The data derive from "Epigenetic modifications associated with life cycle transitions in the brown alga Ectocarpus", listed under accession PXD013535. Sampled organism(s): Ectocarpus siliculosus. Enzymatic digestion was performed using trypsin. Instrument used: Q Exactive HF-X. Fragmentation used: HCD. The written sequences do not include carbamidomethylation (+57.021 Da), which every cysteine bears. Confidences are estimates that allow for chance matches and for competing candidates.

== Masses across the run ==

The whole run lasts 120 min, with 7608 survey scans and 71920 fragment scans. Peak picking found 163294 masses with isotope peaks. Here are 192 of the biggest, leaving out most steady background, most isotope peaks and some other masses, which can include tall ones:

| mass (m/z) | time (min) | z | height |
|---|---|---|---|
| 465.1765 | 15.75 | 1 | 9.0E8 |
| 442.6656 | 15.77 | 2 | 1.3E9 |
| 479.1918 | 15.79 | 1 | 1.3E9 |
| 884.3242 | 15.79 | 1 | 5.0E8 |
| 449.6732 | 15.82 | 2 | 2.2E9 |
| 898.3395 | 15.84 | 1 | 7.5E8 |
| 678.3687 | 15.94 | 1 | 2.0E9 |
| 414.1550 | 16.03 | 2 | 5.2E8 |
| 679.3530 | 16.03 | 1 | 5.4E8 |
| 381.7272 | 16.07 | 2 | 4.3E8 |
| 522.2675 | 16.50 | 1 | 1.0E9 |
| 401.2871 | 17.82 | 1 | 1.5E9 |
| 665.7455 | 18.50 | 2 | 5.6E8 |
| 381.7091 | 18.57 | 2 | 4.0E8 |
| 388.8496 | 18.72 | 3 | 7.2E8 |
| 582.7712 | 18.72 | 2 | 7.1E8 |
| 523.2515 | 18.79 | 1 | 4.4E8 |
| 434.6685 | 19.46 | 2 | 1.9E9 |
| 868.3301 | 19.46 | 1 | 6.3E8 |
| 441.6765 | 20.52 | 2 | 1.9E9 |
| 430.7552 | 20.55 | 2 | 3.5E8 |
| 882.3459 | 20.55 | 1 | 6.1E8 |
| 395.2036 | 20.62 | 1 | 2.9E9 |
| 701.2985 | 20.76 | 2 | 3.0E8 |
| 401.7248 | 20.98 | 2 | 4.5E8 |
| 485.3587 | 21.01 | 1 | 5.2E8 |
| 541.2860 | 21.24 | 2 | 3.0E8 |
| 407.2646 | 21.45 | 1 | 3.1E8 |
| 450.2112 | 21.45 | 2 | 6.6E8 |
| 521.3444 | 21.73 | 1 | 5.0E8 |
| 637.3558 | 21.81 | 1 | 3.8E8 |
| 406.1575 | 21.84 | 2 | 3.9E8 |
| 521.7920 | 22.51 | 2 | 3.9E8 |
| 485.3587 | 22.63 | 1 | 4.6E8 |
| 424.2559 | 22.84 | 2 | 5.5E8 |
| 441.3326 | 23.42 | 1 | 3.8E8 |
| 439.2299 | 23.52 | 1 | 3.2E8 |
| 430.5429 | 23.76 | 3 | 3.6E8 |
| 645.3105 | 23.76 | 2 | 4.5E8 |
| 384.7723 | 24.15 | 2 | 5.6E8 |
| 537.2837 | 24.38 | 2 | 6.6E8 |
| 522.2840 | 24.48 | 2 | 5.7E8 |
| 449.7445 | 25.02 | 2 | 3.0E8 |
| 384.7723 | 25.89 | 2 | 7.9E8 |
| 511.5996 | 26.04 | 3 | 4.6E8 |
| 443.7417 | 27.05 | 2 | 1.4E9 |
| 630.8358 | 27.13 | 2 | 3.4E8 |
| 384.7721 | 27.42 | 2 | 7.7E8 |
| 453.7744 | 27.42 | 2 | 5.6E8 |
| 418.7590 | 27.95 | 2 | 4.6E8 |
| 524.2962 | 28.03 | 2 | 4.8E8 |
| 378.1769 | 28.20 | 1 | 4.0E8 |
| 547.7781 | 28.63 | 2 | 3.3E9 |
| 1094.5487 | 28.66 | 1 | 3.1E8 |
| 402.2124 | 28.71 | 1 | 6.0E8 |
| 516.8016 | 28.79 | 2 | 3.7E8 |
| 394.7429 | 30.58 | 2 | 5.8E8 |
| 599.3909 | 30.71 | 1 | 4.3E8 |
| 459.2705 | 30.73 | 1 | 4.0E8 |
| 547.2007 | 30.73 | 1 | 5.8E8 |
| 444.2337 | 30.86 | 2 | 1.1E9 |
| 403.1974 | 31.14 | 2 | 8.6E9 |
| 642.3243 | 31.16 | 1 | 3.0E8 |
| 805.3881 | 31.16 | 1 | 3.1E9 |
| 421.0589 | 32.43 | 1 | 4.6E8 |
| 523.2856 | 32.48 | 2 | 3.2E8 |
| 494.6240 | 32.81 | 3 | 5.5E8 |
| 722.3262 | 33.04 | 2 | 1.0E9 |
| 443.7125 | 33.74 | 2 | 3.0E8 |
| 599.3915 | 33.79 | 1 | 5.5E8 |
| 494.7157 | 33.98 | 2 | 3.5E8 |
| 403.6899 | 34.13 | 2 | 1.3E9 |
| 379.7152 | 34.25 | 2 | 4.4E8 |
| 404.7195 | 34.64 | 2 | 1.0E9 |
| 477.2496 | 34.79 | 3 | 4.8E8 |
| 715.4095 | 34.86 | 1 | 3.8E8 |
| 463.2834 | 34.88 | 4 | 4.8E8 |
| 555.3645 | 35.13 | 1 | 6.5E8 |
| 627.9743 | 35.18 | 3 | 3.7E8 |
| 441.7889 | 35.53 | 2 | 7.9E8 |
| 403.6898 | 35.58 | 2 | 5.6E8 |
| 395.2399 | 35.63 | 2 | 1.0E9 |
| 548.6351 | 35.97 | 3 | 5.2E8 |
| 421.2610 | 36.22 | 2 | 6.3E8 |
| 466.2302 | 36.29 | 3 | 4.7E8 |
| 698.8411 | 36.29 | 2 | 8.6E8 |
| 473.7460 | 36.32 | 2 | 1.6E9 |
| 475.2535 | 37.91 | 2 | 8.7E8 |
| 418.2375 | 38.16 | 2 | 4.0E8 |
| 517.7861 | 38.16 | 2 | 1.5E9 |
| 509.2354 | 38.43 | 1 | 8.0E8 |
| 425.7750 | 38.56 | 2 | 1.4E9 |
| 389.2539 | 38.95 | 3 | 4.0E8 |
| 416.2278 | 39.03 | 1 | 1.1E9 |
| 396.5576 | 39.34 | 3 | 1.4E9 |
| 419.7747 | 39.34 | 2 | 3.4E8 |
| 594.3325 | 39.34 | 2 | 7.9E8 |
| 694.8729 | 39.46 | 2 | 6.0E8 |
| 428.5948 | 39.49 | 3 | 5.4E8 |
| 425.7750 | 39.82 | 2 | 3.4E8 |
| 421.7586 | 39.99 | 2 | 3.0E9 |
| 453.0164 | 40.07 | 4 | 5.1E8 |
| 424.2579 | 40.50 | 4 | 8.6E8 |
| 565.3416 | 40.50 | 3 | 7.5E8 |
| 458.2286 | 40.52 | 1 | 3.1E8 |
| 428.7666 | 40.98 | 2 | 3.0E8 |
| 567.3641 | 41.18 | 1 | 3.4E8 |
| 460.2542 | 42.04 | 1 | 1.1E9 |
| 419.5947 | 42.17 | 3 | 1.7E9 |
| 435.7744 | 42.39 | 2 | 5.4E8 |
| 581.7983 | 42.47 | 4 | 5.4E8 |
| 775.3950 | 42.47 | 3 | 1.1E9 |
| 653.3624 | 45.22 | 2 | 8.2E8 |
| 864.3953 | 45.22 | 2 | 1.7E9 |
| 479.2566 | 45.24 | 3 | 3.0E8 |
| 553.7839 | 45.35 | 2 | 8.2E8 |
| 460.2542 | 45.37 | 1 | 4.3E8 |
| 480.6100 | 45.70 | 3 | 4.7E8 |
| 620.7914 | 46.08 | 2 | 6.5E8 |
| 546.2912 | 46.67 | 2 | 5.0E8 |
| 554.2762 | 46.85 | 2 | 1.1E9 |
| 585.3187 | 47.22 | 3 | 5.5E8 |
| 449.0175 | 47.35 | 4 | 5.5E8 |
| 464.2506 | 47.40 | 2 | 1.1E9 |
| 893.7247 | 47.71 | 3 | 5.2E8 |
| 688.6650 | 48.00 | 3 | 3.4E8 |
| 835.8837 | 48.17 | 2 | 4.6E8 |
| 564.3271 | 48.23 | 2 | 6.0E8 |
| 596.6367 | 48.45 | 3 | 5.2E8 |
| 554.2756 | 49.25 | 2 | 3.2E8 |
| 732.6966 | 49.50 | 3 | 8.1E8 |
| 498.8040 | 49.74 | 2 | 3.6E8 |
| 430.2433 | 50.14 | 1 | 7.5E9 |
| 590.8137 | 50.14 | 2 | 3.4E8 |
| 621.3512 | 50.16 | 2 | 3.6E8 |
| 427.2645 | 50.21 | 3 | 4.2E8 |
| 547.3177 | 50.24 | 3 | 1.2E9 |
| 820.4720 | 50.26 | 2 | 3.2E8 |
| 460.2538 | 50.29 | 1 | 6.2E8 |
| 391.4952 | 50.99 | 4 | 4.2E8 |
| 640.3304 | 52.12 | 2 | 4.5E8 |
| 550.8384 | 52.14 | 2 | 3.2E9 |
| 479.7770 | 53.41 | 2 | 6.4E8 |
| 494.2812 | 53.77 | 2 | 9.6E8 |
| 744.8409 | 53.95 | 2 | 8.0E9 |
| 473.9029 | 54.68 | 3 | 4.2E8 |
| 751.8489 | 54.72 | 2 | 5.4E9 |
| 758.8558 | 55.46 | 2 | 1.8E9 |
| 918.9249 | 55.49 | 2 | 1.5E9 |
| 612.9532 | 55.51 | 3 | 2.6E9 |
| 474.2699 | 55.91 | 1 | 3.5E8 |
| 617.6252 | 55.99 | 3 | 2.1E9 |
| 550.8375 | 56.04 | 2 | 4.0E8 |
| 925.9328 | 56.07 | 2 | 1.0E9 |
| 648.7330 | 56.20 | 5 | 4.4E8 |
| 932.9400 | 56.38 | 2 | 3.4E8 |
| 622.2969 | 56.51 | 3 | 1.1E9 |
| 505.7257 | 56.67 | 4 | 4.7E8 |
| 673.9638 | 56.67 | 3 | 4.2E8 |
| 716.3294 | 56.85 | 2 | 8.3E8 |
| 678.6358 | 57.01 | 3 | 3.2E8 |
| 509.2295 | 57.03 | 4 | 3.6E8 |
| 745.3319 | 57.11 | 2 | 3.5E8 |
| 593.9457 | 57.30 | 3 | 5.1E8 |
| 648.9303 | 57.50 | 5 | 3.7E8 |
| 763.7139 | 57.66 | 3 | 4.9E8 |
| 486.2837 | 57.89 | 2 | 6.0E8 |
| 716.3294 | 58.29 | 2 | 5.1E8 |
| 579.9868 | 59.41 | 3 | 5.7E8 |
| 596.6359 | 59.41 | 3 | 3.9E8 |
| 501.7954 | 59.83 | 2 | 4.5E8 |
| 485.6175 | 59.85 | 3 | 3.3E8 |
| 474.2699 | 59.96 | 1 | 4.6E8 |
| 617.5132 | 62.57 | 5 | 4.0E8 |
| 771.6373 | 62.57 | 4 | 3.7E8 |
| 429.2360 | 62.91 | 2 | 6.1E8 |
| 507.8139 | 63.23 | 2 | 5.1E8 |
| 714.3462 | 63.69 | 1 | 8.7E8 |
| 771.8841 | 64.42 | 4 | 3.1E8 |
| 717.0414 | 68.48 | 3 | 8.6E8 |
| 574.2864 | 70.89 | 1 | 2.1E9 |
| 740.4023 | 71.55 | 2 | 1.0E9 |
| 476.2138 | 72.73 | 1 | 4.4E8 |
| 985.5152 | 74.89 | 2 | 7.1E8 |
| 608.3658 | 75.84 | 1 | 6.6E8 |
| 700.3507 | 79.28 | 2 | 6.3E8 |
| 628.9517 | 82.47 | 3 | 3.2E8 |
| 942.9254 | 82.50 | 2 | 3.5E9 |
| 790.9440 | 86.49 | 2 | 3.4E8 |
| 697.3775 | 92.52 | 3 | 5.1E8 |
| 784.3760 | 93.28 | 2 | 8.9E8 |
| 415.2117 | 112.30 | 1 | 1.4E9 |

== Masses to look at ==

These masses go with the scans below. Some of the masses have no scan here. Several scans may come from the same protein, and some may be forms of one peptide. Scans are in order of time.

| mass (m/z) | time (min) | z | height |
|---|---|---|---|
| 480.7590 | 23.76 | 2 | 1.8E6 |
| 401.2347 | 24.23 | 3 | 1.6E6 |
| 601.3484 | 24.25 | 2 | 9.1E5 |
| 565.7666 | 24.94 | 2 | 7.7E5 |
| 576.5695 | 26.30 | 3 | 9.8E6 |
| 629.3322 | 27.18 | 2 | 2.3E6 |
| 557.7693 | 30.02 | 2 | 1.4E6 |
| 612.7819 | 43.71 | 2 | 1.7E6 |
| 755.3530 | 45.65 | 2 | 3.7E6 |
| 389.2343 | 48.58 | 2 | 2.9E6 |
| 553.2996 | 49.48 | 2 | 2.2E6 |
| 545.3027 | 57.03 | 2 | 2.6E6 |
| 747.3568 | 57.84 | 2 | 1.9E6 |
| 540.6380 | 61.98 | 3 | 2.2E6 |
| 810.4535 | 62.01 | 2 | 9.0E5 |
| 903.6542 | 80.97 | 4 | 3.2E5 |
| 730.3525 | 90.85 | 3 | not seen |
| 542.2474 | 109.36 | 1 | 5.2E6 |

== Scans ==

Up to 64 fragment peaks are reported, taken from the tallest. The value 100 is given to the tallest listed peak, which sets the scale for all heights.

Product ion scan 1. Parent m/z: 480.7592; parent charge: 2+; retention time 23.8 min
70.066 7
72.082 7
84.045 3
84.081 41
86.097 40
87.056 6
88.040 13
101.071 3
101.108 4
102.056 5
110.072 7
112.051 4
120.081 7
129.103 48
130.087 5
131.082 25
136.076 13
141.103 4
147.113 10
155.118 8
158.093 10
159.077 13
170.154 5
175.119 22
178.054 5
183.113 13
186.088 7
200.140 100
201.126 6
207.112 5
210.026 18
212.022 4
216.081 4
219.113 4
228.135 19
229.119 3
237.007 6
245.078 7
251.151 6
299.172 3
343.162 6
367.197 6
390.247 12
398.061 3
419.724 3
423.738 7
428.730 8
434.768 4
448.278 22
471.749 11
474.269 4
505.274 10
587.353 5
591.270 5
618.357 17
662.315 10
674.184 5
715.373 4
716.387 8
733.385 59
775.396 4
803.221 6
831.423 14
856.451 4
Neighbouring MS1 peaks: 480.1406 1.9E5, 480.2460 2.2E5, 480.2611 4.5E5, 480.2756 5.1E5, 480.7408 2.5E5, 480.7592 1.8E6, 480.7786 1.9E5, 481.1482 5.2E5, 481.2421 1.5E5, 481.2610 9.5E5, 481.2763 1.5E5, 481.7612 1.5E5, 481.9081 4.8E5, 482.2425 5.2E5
Assignment: NIDLDSKR
Assignment confidence: 99%
Ion assignments: [(84.081, "immonium K-NH3"), (86.097, "immonium L/I"), (87.056, "a1"), (88.040, "immonium D"), (101.108, "immonium K"), (158.093, "y1-NH3"), (175.119, "y1"), (200.140, "a2"), (228.135, "b2"), (229.119, "internal-ID"), (343.162, "b3"), (367.197, "y6^2+"), (390.247, "y3"), (423.738, "y7^2+"), (505.274, "y4"), (618.357, "y5"), (715.373, "y6-H2O"), (733.385, "y6")]

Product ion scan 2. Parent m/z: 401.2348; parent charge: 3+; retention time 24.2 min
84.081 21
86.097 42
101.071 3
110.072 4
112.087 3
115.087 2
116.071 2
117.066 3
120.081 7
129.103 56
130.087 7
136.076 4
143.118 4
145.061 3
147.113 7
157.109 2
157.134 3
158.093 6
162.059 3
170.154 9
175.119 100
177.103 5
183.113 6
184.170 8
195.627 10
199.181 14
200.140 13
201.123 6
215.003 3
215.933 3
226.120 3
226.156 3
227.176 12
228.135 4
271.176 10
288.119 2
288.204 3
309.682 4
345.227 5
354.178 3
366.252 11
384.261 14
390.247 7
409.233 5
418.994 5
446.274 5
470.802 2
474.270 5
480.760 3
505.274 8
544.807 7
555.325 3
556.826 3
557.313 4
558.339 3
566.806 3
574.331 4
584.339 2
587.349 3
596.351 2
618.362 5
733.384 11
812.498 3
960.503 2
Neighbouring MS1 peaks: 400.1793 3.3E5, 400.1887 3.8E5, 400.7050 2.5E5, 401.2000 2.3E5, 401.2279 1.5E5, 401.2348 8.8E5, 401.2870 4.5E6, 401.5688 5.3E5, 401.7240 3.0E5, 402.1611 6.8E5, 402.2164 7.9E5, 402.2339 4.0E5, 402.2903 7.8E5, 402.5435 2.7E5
Compared with scan 1, this peptide measures about 241.18 Da heavier. Recurring here: that scan's y1, y3, y4, y5 and y6. Moved by the same mass: that scan's b3 to 584.339 (b5 here).
Assignment: IKNIDLDSKR
Assignment confidence: 99%
Ion assignments: [(84.081, "immonium K-NH3"), (86.097, "immonium L/I"), (112.087, "immonium R-NH3"), (157.109, "y1-H2O"), (158.093, "y1-NH3"), (175.119, "y1"), (195.627, "y3^2+"), (226.156, "b4-H2O^2+"), (309.682, "y5^2+"), (390.247, "y3"), (480.760, "y8^2+"), (505.274, "y4"), (544.807, "y9^2+"), (584.339, "b5"), (618.362, "y5"), (733.384, "y6"), (960.503, "y8")]

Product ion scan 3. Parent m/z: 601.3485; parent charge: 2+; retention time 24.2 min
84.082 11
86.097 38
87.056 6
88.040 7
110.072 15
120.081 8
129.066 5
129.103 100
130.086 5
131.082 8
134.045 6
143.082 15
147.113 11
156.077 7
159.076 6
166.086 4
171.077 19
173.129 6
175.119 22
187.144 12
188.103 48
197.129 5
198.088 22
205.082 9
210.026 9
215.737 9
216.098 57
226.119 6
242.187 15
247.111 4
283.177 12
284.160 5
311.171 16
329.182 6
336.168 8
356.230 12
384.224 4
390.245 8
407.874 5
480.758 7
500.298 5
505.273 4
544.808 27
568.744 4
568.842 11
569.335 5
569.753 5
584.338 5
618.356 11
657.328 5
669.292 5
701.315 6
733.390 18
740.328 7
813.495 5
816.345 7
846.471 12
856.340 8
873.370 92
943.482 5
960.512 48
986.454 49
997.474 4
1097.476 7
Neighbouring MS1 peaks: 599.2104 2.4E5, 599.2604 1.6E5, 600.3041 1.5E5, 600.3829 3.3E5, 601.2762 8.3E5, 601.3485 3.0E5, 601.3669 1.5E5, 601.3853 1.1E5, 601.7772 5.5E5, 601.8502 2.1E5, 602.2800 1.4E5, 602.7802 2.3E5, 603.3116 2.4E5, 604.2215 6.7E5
Same neutral mass as scan 2, in a different charge state and at about the same time. The peaks in common include scan 2's y1, y3, y4, y5, y6, y8, y8^2+ and y9^2+.
Assignment: IKNIDLDSKR
Assignment confidence: 99%
Ion assignments: [(84.082, "immonium K-NH3"), (86.097, "immonium L/I"), (87.056, "immonium N"), (88.040, "immonium D"), (175.119, "y1"), (242.187, "b2"), (284.160, "b5-NH3^2+"), (356.230, "b3"), (390.245, "y3"), (480.758, "y8^2+"), (505.273, "y4"), (544.808, "y9^2+"), (584.338, "b5"), (618.356, "y5"), (733.390, "y6"), (846.471, "y7"), (943.482, "y8-NH3"), (960.512, "y8")]

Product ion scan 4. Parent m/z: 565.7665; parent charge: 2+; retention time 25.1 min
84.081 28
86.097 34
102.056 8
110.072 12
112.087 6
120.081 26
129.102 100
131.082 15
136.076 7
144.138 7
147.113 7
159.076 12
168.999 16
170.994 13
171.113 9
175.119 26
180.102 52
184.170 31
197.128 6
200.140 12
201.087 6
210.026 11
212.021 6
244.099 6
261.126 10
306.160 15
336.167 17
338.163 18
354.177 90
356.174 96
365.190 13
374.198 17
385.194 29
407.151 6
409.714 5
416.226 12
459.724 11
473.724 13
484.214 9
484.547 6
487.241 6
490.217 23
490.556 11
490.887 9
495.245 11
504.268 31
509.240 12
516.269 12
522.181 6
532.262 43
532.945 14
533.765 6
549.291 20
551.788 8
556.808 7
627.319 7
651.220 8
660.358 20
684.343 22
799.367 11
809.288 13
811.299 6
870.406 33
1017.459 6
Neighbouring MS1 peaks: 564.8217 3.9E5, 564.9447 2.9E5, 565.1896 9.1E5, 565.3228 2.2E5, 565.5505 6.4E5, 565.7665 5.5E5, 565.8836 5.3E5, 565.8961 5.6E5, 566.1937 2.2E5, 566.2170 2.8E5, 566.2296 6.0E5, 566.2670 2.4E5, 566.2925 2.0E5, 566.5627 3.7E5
Assignment: LM[Oxidation]ADGPNPGSR
Assignment confidence: 90%
Ion assignments: [(86.097, "immonium L/I"), (112.087, "immonium R-NH3"), (175.119, "y1"), (197.128, "b2-CH4SO"), (261.126, "b2"), (416.226, "y4"), (533.765, "p-CH4SO^2+"), (627.319, "y6"), (684.343, "y7"), (799.367, "y8"), (870.406, "y9")]

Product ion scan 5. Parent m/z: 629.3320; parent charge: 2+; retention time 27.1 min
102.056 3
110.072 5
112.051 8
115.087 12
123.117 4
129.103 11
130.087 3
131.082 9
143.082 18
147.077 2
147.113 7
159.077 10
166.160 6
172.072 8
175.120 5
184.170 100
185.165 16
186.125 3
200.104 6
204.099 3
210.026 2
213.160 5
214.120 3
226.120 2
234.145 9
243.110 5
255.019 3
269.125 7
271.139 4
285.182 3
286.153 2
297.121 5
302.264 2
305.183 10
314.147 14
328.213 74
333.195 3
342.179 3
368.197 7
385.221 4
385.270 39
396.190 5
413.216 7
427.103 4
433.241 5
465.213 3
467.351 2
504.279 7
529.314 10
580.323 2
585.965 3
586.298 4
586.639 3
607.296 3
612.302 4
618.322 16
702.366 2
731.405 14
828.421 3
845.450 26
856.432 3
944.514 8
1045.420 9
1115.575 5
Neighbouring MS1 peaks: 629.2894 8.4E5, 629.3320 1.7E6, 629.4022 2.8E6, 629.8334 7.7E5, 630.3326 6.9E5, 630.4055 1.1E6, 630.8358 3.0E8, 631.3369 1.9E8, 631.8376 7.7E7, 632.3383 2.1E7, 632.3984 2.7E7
Assignment: AAGNVNLNAQASK
Assignment confidence: 99%
Ion assignments: [(115.087, "a2"), (129.103, "y1-H2O"), (130.087, "y1-NH3"), (143.082, "b2"), (147.113, "y1"), (200.104, "b3"), (234.145, "y2"), (243.110, "internal-AGN"), (271.139, "internal-GNV"), (286.153, "a4"), (297.121, "b4-NH3"), (305.183, "y3"), (314.147, "b4"), (342.179, "internal-NLN"), (385.221, "a5"), (396.190, "b5-NH3"), (413.216, "b5"), (433.241, "y4"), (504.279, "y5"), (618.322, "y6"), (731.405, "y7"), (828.421, "y8-NH3"), (845.450, "y8"), (944.514, "y9"), (1115.575, "y11")]

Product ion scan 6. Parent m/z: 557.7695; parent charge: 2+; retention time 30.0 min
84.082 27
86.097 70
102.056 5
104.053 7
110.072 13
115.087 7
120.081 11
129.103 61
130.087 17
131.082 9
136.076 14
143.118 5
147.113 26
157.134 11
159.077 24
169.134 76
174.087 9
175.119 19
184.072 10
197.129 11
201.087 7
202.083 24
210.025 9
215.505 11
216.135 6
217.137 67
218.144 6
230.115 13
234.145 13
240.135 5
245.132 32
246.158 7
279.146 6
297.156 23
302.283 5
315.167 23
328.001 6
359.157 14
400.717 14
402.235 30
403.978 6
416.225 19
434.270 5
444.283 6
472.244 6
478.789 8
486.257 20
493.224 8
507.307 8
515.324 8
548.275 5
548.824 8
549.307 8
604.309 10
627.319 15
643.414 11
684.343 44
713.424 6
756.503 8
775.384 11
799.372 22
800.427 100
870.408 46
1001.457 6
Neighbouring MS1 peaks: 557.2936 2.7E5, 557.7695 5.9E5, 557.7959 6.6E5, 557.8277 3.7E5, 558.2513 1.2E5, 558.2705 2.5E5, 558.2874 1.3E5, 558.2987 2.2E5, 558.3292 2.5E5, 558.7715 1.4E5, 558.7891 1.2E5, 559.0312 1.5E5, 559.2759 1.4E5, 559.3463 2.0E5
Relative to scan 4, the neutral mass is about 15.99 Da lighter. Shared peaks include scan 4's y1, y4, y6, y7, y8 and y9. Moved by the same mass: scan 4's b2 to 245.132.
Assignment: LMADGPNPGSR
Assignment confidence: 99%
Ion assignments: [(86.097, "immonium L/I"), (104.053, "immonium M"), (175.119, "y1"), (217.137, "a2"), (245.132, "b2"), (416.225, "y4"), (627.319, "y6"), (684.343, "y7"), (799.372, "y8"), (870.408, "y9"), (1001.457, "y10")]

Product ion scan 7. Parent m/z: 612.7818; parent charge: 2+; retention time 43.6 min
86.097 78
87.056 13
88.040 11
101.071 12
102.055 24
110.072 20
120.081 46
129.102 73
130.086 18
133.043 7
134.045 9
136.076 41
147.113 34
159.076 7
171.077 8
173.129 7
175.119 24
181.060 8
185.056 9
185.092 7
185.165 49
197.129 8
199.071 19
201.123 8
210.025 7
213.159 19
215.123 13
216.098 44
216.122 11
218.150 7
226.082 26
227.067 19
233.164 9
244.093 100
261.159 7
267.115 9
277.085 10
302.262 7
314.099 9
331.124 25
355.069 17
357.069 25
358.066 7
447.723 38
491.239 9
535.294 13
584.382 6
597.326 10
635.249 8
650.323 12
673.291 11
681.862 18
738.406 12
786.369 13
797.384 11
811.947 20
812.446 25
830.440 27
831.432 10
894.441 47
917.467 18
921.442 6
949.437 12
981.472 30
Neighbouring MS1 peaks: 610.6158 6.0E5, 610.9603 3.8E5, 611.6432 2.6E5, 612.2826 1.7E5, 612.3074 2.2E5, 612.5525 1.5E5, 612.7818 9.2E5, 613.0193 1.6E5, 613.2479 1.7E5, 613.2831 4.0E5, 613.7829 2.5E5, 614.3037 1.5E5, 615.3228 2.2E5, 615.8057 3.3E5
Assignment: NESPFDM[Oxidation]QIK
Assignment confidence: 99%
Ion assignments: [(86.097, "immonium L/I"), (87.056, "a1"), (88.040, "immonium D"), (101.071, "immonium Q"), (102.055, "immonium E"), (120.081, "immonium F"), (129.102, "y1-H2O"), (130.086, "y1-NH3"), (147.113, "y1"), (185.092, "internal-SP"), (216.098, "a2"), (226.082, "b2-H2O"), (227.067, "b2-NH3"), (244.093, "b2"), (314.099, "b3-NH3"), (331.124, "b3"), (447.723, "y7^2+"), (491.239, "y8^2+"), (535.294, "y4"), (635.249, "internal-PFDM[Oxidation]Q"), (650.323, "y5"), (797.384, "y6"), (830.440, "y7-CH4SO"), (894.441, "y7"), (917.467, "y8-CH4SO"), (981.472, "y8")]

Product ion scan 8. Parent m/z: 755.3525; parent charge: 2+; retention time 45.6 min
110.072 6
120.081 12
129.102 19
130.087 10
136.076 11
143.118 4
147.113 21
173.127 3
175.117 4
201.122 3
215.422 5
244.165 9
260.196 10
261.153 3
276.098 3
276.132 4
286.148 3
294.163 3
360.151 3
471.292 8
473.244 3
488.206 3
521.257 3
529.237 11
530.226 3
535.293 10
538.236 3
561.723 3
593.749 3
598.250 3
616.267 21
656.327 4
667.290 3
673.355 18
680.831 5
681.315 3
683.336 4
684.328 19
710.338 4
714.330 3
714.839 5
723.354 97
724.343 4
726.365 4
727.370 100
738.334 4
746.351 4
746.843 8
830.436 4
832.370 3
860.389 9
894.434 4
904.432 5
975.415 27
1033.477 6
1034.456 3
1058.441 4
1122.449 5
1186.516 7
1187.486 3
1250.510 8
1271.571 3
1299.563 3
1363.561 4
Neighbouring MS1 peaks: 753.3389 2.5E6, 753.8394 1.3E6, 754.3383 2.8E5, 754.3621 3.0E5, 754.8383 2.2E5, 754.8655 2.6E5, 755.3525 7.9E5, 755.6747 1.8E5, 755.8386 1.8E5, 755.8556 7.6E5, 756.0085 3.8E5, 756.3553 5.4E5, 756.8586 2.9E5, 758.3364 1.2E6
Relative to scan 7, the neutral mass is about 285.14 Da heavier. Recurring here: that scan's y1, y4 and y7. Shifted by that mass: scan 7's b2 to 529.237 (b4 here), b3 to 616.267 (b5 here).
Assignment: [Acetyl]-SRNESPFDM[Oxidation]QIK
Assignment confidence: 99%
Ion assignments: [(120.081, "immonium F"), (129.102, "y1-H2O"), (130.087, "y1-NH3"), (147.113, "y1"), (260.196, "y2"), (286.148, "b2"), (471.292, "y4-CH4SO"), (488.206, "b8^2+"), (529.237, "b4"), (535.293, "y4"), (561.723, "b9^2+"), (598.250, "b5-H2O"), (616.267, "b5"), (723.354, "p-CH4SO^2+"), (746.351, "p-H2O^2+"), (746.843, "p-NH3^2+"), (830.436, "y7-CH4SO"), (860.389, "b7"), (894.434, "y7"), (975.415, "b8"), (1122.449, "b9"), (1186.516, "b10-CH4SO"), (1250.510, "b10")]

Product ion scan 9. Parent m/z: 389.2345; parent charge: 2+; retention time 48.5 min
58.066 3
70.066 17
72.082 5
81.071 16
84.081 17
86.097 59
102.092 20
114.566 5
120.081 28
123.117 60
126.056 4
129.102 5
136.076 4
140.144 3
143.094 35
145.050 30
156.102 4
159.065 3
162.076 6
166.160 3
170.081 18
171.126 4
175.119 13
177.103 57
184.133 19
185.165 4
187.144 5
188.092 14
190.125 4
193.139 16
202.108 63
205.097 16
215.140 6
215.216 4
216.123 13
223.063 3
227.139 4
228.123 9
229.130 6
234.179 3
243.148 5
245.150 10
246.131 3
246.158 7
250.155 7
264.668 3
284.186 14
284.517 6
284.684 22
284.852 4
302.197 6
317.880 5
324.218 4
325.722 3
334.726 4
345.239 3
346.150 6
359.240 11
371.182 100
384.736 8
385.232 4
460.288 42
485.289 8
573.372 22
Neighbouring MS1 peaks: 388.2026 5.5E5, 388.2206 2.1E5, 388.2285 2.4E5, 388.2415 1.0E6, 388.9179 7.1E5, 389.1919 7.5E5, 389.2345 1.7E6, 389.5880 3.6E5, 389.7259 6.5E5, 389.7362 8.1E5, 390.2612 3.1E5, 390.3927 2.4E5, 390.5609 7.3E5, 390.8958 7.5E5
Assignment: GFITIAR
Assignment confidence: 85%
Other possibilities: other (prob. 15%)
Ion assignments: [(86.097, "immonium L/I"), (120.081, "immonium F"), (175.119, "y1"), (177.103, "a2"), (205.097, "b2"), (229.130, "y2-NH3"), (246.158, "y2"), (359.240, "y3"), (460.288, "y4"), (573.372, "y5")]

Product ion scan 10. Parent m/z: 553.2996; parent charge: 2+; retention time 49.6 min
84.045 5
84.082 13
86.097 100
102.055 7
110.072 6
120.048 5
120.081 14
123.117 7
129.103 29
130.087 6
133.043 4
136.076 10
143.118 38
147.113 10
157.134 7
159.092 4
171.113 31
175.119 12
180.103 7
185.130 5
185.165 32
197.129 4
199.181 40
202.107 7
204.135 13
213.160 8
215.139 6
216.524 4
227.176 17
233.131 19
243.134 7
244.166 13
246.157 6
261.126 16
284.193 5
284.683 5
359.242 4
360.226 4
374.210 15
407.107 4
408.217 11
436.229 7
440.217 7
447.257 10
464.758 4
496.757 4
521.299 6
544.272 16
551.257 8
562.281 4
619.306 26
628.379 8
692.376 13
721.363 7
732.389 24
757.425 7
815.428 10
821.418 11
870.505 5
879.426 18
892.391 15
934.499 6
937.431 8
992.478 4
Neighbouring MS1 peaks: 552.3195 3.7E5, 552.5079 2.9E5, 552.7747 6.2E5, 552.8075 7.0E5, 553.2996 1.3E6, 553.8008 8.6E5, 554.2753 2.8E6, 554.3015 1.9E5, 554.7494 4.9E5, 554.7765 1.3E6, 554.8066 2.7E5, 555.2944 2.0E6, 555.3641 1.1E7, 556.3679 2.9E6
Assignment: LLM[Oxidation]IGDSGVGK
Assignment confidence: 99%
Ion assignments: [(84.082, "immonium K-NH3"), (86.097, "immonium L/I"), (129.103, "y1-H2O"), (130.087, "y1-NH3"), (147.113, "y1"), (199.181, "a2"), (204.135, "y2"), (227.176, "b2"), (360.226, "y4"), (374.210, "b3"), (408.217, "y9-CH4SO^2+"), (440.217, "y9^2+"), (447.257, "y5"), (464.758, "y10-CH4SO^2+"), (496.757, "y10^2+"), (521.299, "p-CH4SO^2+"), (544.272, "y6-H2O"), (562.281, "y6"), (619.306, "y7"), (732.389, "y8"), (815.428, "y9-CH4SO"), (879.426, "y9")]
Probably co-isolated: VALESM[Oxidation]VLAR (2+), giving b2 171.113, y1 175.119, y2 246.157, y3 359.242, y6 692.376, y7 821.418, y8 934.499

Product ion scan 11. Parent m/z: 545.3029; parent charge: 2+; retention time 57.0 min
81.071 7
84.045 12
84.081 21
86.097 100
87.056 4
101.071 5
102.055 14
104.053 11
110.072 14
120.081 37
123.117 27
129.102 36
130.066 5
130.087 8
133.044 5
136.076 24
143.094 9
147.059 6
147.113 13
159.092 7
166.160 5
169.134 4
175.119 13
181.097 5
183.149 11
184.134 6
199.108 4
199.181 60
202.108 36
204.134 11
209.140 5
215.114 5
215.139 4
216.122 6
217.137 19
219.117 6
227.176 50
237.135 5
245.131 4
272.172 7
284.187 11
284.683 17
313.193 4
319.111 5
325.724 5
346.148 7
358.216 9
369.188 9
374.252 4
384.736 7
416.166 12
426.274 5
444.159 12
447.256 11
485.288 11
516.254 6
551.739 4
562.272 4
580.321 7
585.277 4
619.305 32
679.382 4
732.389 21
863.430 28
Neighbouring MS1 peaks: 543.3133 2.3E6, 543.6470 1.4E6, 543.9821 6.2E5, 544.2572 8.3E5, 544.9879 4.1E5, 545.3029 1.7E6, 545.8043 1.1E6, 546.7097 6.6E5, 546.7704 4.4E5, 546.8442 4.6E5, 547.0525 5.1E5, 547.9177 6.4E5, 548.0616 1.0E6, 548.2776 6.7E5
Relative to scan 10, the neutral mass is about 15.99 Da lighter. Recurring here: scan 10's b2, y1, y2, y5, y7 and y8. Moved by the same mass: scan 10's b3 to 358.216, y9 to 863.430.
Assignment: LLMIGDSGVGK
Assignment confidence: 99%
Ion assignments: [(84.081, "immonium K-NH3"), (86.097, "immonium L/I"), (104.053, "immonium M"), (129.102, "y1-H2O"), (130.087, "y1-NH3"), (147.113, "y1"), (199.181, "a2"), (204.134, "y2"), (217.137, "internal-LM-CO"), (227.176, "b2"), (245.131, "internal-LM"), (358.216, "b3"), (447.256, "y5"), (619.305, "y7"), (732.389, "y8"), (863.430, "y9")]

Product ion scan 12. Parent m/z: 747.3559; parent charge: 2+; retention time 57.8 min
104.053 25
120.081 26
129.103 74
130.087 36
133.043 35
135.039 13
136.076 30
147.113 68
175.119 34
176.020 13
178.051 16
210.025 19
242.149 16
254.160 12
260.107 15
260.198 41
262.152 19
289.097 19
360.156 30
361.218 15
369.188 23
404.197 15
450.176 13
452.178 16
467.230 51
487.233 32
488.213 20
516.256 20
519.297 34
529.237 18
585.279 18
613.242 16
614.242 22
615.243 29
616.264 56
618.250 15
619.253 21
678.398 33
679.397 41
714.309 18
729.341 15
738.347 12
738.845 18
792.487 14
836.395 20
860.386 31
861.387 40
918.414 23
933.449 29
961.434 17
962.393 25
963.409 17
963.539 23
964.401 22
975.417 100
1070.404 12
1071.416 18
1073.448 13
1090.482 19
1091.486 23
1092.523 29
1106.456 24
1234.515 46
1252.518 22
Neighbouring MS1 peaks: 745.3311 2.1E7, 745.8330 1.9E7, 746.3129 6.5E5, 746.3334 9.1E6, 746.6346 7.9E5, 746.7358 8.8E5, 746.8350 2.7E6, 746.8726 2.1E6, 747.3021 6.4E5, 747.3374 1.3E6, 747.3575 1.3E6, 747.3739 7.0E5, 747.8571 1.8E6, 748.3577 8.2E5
Compared with scan 8, the neutral mass is about 15.99 Da lighter. Recurring here: that scan's b4, b5, b7, b8, b8^2+, y1 and y2. Shifted by that mass: that scan's b9 to 1106.456, b10 to 1234.515, y4 to 519.297.
Assignment: [Acetyl]-SRNESPFDMQIK
Assignment confidence: 99%
Ion assignments: [(104.053, "immonium M"), (120.081, "immonium F"), (129.103, "y1-H2O"), (130.087, "y1-NH3"), (147.113, "y1"), (260.198, "y2"), (360.156, "internal-PFD"), (488.213, "b8^2+"), (519.297, "y4"), (529.237, "b4"), (616.264, "b5"), (619.253, "internal-PFDMQ"), (738.347, "p-H2O^2+"), (738.845, "p-NH3^2+"), (860.386, "b7"), (975.417, "b8"), (1106.456, "b9"), (1234.515, "b10")]

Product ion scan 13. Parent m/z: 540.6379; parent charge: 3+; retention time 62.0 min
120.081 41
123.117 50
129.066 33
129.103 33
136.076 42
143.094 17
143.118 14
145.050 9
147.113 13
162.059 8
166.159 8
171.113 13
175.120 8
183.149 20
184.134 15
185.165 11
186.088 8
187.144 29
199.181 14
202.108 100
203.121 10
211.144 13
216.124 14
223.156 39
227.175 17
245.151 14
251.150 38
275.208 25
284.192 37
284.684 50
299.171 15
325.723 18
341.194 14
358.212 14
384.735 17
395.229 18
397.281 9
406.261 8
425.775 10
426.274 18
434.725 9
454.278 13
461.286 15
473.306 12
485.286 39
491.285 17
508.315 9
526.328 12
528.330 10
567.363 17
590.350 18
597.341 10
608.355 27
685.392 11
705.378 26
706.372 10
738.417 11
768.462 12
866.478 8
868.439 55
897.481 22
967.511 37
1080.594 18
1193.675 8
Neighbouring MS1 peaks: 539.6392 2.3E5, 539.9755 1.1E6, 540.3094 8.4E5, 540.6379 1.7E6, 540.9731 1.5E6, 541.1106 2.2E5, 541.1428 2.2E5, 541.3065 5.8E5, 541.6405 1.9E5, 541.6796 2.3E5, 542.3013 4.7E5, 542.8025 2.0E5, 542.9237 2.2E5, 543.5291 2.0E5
Assignment: GAQGILLVYDVTDKK
Assignment confidence: 99%
Ion assignments: [(129.066, "b2"), (129.103, "y1-H2O"), (136.076, "immonium Y"), (147.113, "y1"), (275.208, "y2"), (299.171, "internal-QGI"), (397.281, "internal-GILL"), (434.725, "y7^2+"), (491.285, "y4"), (590.350, "y5"), (597.341, "y10^2+"), (705.378, "y6"), (868.439, "y7"), (967.511, "y8"), (1080.594, "y9"), (1193.675, "y10")]
Probably co-isolated: HIPLFISDQIIGHK (3+), giving b2 251.150, y3 341.194, y4 454.278, b4 461.286, y5 567.363, b5 608.355, y8 897.481

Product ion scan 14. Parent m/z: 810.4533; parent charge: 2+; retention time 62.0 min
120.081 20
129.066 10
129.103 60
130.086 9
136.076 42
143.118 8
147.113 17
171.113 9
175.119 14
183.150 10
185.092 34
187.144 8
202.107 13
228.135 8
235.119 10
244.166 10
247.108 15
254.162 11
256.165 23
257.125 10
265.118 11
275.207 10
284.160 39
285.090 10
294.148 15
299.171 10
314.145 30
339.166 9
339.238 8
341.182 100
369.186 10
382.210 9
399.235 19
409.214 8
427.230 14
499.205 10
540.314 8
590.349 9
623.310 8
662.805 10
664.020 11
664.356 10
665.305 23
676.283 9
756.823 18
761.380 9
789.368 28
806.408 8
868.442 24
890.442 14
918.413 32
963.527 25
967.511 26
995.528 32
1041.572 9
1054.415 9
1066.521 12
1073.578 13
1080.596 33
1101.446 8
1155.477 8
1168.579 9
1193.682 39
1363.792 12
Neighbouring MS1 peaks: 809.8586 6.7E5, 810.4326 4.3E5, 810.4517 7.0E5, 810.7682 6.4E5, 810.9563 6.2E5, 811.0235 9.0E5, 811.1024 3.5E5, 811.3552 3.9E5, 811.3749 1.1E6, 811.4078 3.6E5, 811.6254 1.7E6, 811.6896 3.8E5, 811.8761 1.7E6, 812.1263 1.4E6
Same neutral mass as scan 13, in a different charge state and at about the same time. Recurring here: that scan's b2, y1, y2, y5, y7, y8, y9 and y10.
Assignment: GAQGILLVYDVTDKK
Assignment confidence: 99%
Ion assignments: [(129.066, "b2"), (129.103, "y1-H2O"), (130.086, "y1-NH3"), (136.076, "immonium Y"), (147.113, "y1"), (257.125, "b3"), (275.207, "y2"), (299.171, "internal-QGI"), (314.145, "b4"), (399.235, "a5"), (427.230, "b5"), (540.314, "b6"), (590.349, "y5"), (868.442, "y7"), (967.511, "y8"), (1080.596, "y9"), (1193.682, "y10"), (1363.792, "y12")]

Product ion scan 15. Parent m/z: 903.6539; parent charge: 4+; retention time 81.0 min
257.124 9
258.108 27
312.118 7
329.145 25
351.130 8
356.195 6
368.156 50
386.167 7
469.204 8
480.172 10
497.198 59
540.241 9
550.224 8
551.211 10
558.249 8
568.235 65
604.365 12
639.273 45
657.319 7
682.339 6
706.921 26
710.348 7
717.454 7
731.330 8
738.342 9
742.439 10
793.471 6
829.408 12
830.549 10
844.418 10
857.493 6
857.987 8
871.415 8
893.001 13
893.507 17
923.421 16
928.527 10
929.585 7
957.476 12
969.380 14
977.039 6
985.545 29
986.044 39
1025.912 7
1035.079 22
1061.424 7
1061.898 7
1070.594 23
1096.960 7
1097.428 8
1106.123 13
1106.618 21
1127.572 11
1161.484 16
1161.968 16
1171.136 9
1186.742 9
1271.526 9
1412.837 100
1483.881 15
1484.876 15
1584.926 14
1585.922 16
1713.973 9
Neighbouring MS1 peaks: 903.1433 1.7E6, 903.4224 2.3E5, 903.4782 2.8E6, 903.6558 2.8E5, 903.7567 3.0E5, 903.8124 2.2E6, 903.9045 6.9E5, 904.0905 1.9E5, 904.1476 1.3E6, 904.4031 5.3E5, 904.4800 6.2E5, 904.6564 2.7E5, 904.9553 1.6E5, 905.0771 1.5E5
Assignment: CDM[Oxidation]DEDR[Methyl]EVSREEGAQLAAEYGIQFFETSAK
Assignment confidence: 45%
Other possibilities: CDM[Oxidation]DEDREVSR[Methyl]EEGAQLAAEYGIQFFETSAK (prob. 45%)
Ion assignments (top candidate): [(682.339, "y6"), (710.348, "y12^2+"), (829.408, "y7"), (844.418, "y23^3+"), (969.380, "b16^2+"), (1096.960, "b19^2+"), (1127.572, "y10"), (1161.484, "b20^2+"), (1271.526, "b22^2+")]

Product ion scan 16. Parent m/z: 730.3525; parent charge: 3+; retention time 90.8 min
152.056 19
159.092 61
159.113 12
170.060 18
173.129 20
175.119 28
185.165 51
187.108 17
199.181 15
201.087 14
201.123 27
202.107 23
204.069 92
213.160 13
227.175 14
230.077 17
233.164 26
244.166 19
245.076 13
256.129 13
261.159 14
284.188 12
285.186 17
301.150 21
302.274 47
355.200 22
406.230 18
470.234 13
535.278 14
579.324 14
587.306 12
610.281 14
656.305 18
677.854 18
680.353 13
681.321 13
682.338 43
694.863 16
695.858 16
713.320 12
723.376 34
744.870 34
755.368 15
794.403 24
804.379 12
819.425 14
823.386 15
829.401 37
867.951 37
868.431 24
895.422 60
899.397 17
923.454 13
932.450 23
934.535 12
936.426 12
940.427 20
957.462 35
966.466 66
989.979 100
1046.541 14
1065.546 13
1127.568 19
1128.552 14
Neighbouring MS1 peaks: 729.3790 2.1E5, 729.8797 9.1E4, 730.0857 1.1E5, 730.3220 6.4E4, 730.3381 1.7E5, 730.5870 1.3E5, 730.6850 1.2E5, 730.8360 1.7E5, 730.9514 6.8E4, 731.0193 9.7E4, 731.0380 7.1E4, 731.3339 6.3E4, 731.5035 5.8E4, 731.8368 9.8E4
Assignment: EEGAQLAAEYGIQFFETSAK
Assignment confidence: 90%
Ion assignments: [(201.123, "y2-NH3"), (406.230, "y4"), (470.234, "y8-H2O^2+"), (535.278, "y5"), (610.281, "b6-H2O"), (681.321, "b7-H2O"), (682.338, "y6"), (829.401, "y7"), (899.397, "b9"), (940.427, "y8-NH3"), (957.462, "y8"), (1127.568, "y10")]

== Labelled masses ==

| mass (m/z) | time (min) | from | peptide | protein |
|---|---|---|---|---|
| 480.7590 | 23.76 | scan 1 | NIDLDSKR | Rab8A |
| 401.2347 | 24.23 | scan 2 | IKNIDLDSKR | Rab8A |
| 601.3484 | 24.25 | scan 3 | IKNIDLDSKR | Rab8A |
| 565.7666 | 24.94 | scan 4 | LM[Oxidation]ADGPNPGSR | Rab8A |
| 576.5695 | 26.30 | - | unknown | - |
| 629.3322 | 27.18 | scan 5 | AAGNVNLNAQASK | Rab8A |
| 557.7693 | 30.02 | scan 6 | LMADGPNPGSR | Rab8A |
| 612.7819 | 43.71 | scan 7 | NESPFDM[Oxidation]QIK | Rab8A |
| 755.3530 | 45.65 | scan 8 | [Acetyl]-SRNESPFDM[Oxidation]QIK | Rab8A |
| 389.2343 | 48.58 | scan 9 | GFITIAR | Rab8A |
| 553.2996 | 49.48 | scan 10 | LLM[Oxidation]IGDSGVGK | Rab8A |
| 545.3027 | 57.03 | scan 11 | LLMIGDSGVGK | Rab8A |
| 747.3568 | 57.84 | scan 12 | [Acetyl]-SRNESPFDMQIK | Rab8A |
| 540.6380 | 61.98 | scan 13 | GAQGILLVYDVTDKK | Rab8A |
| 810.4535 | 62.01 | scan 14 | GAQGILLVYDVTDKK | Rab8A |
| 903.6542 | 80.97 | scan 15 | CDM[Oxidation]DEDR[Methyl]EVSREEGAQLAAEYGIQFFETSAK (site uncertain) | Rab8A |
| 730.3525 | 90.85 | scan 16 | EEGAQLAAEYGIQFFETSAK | Rab8A |
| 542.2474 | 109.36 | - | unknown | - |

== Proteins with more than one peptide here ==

- Scans 1, 2, 3, 4, 5, 6, 7, 8, 9, 10, 11, 12, 13, 14, 15 and 16: 11 peptides of Rab8A, RAB family GTPase (Rab8A, D7G0A4). These scans cover residues 2-24, 50-59, 83-97, 126-156, 164-170 and 176-199 of its 205 residues.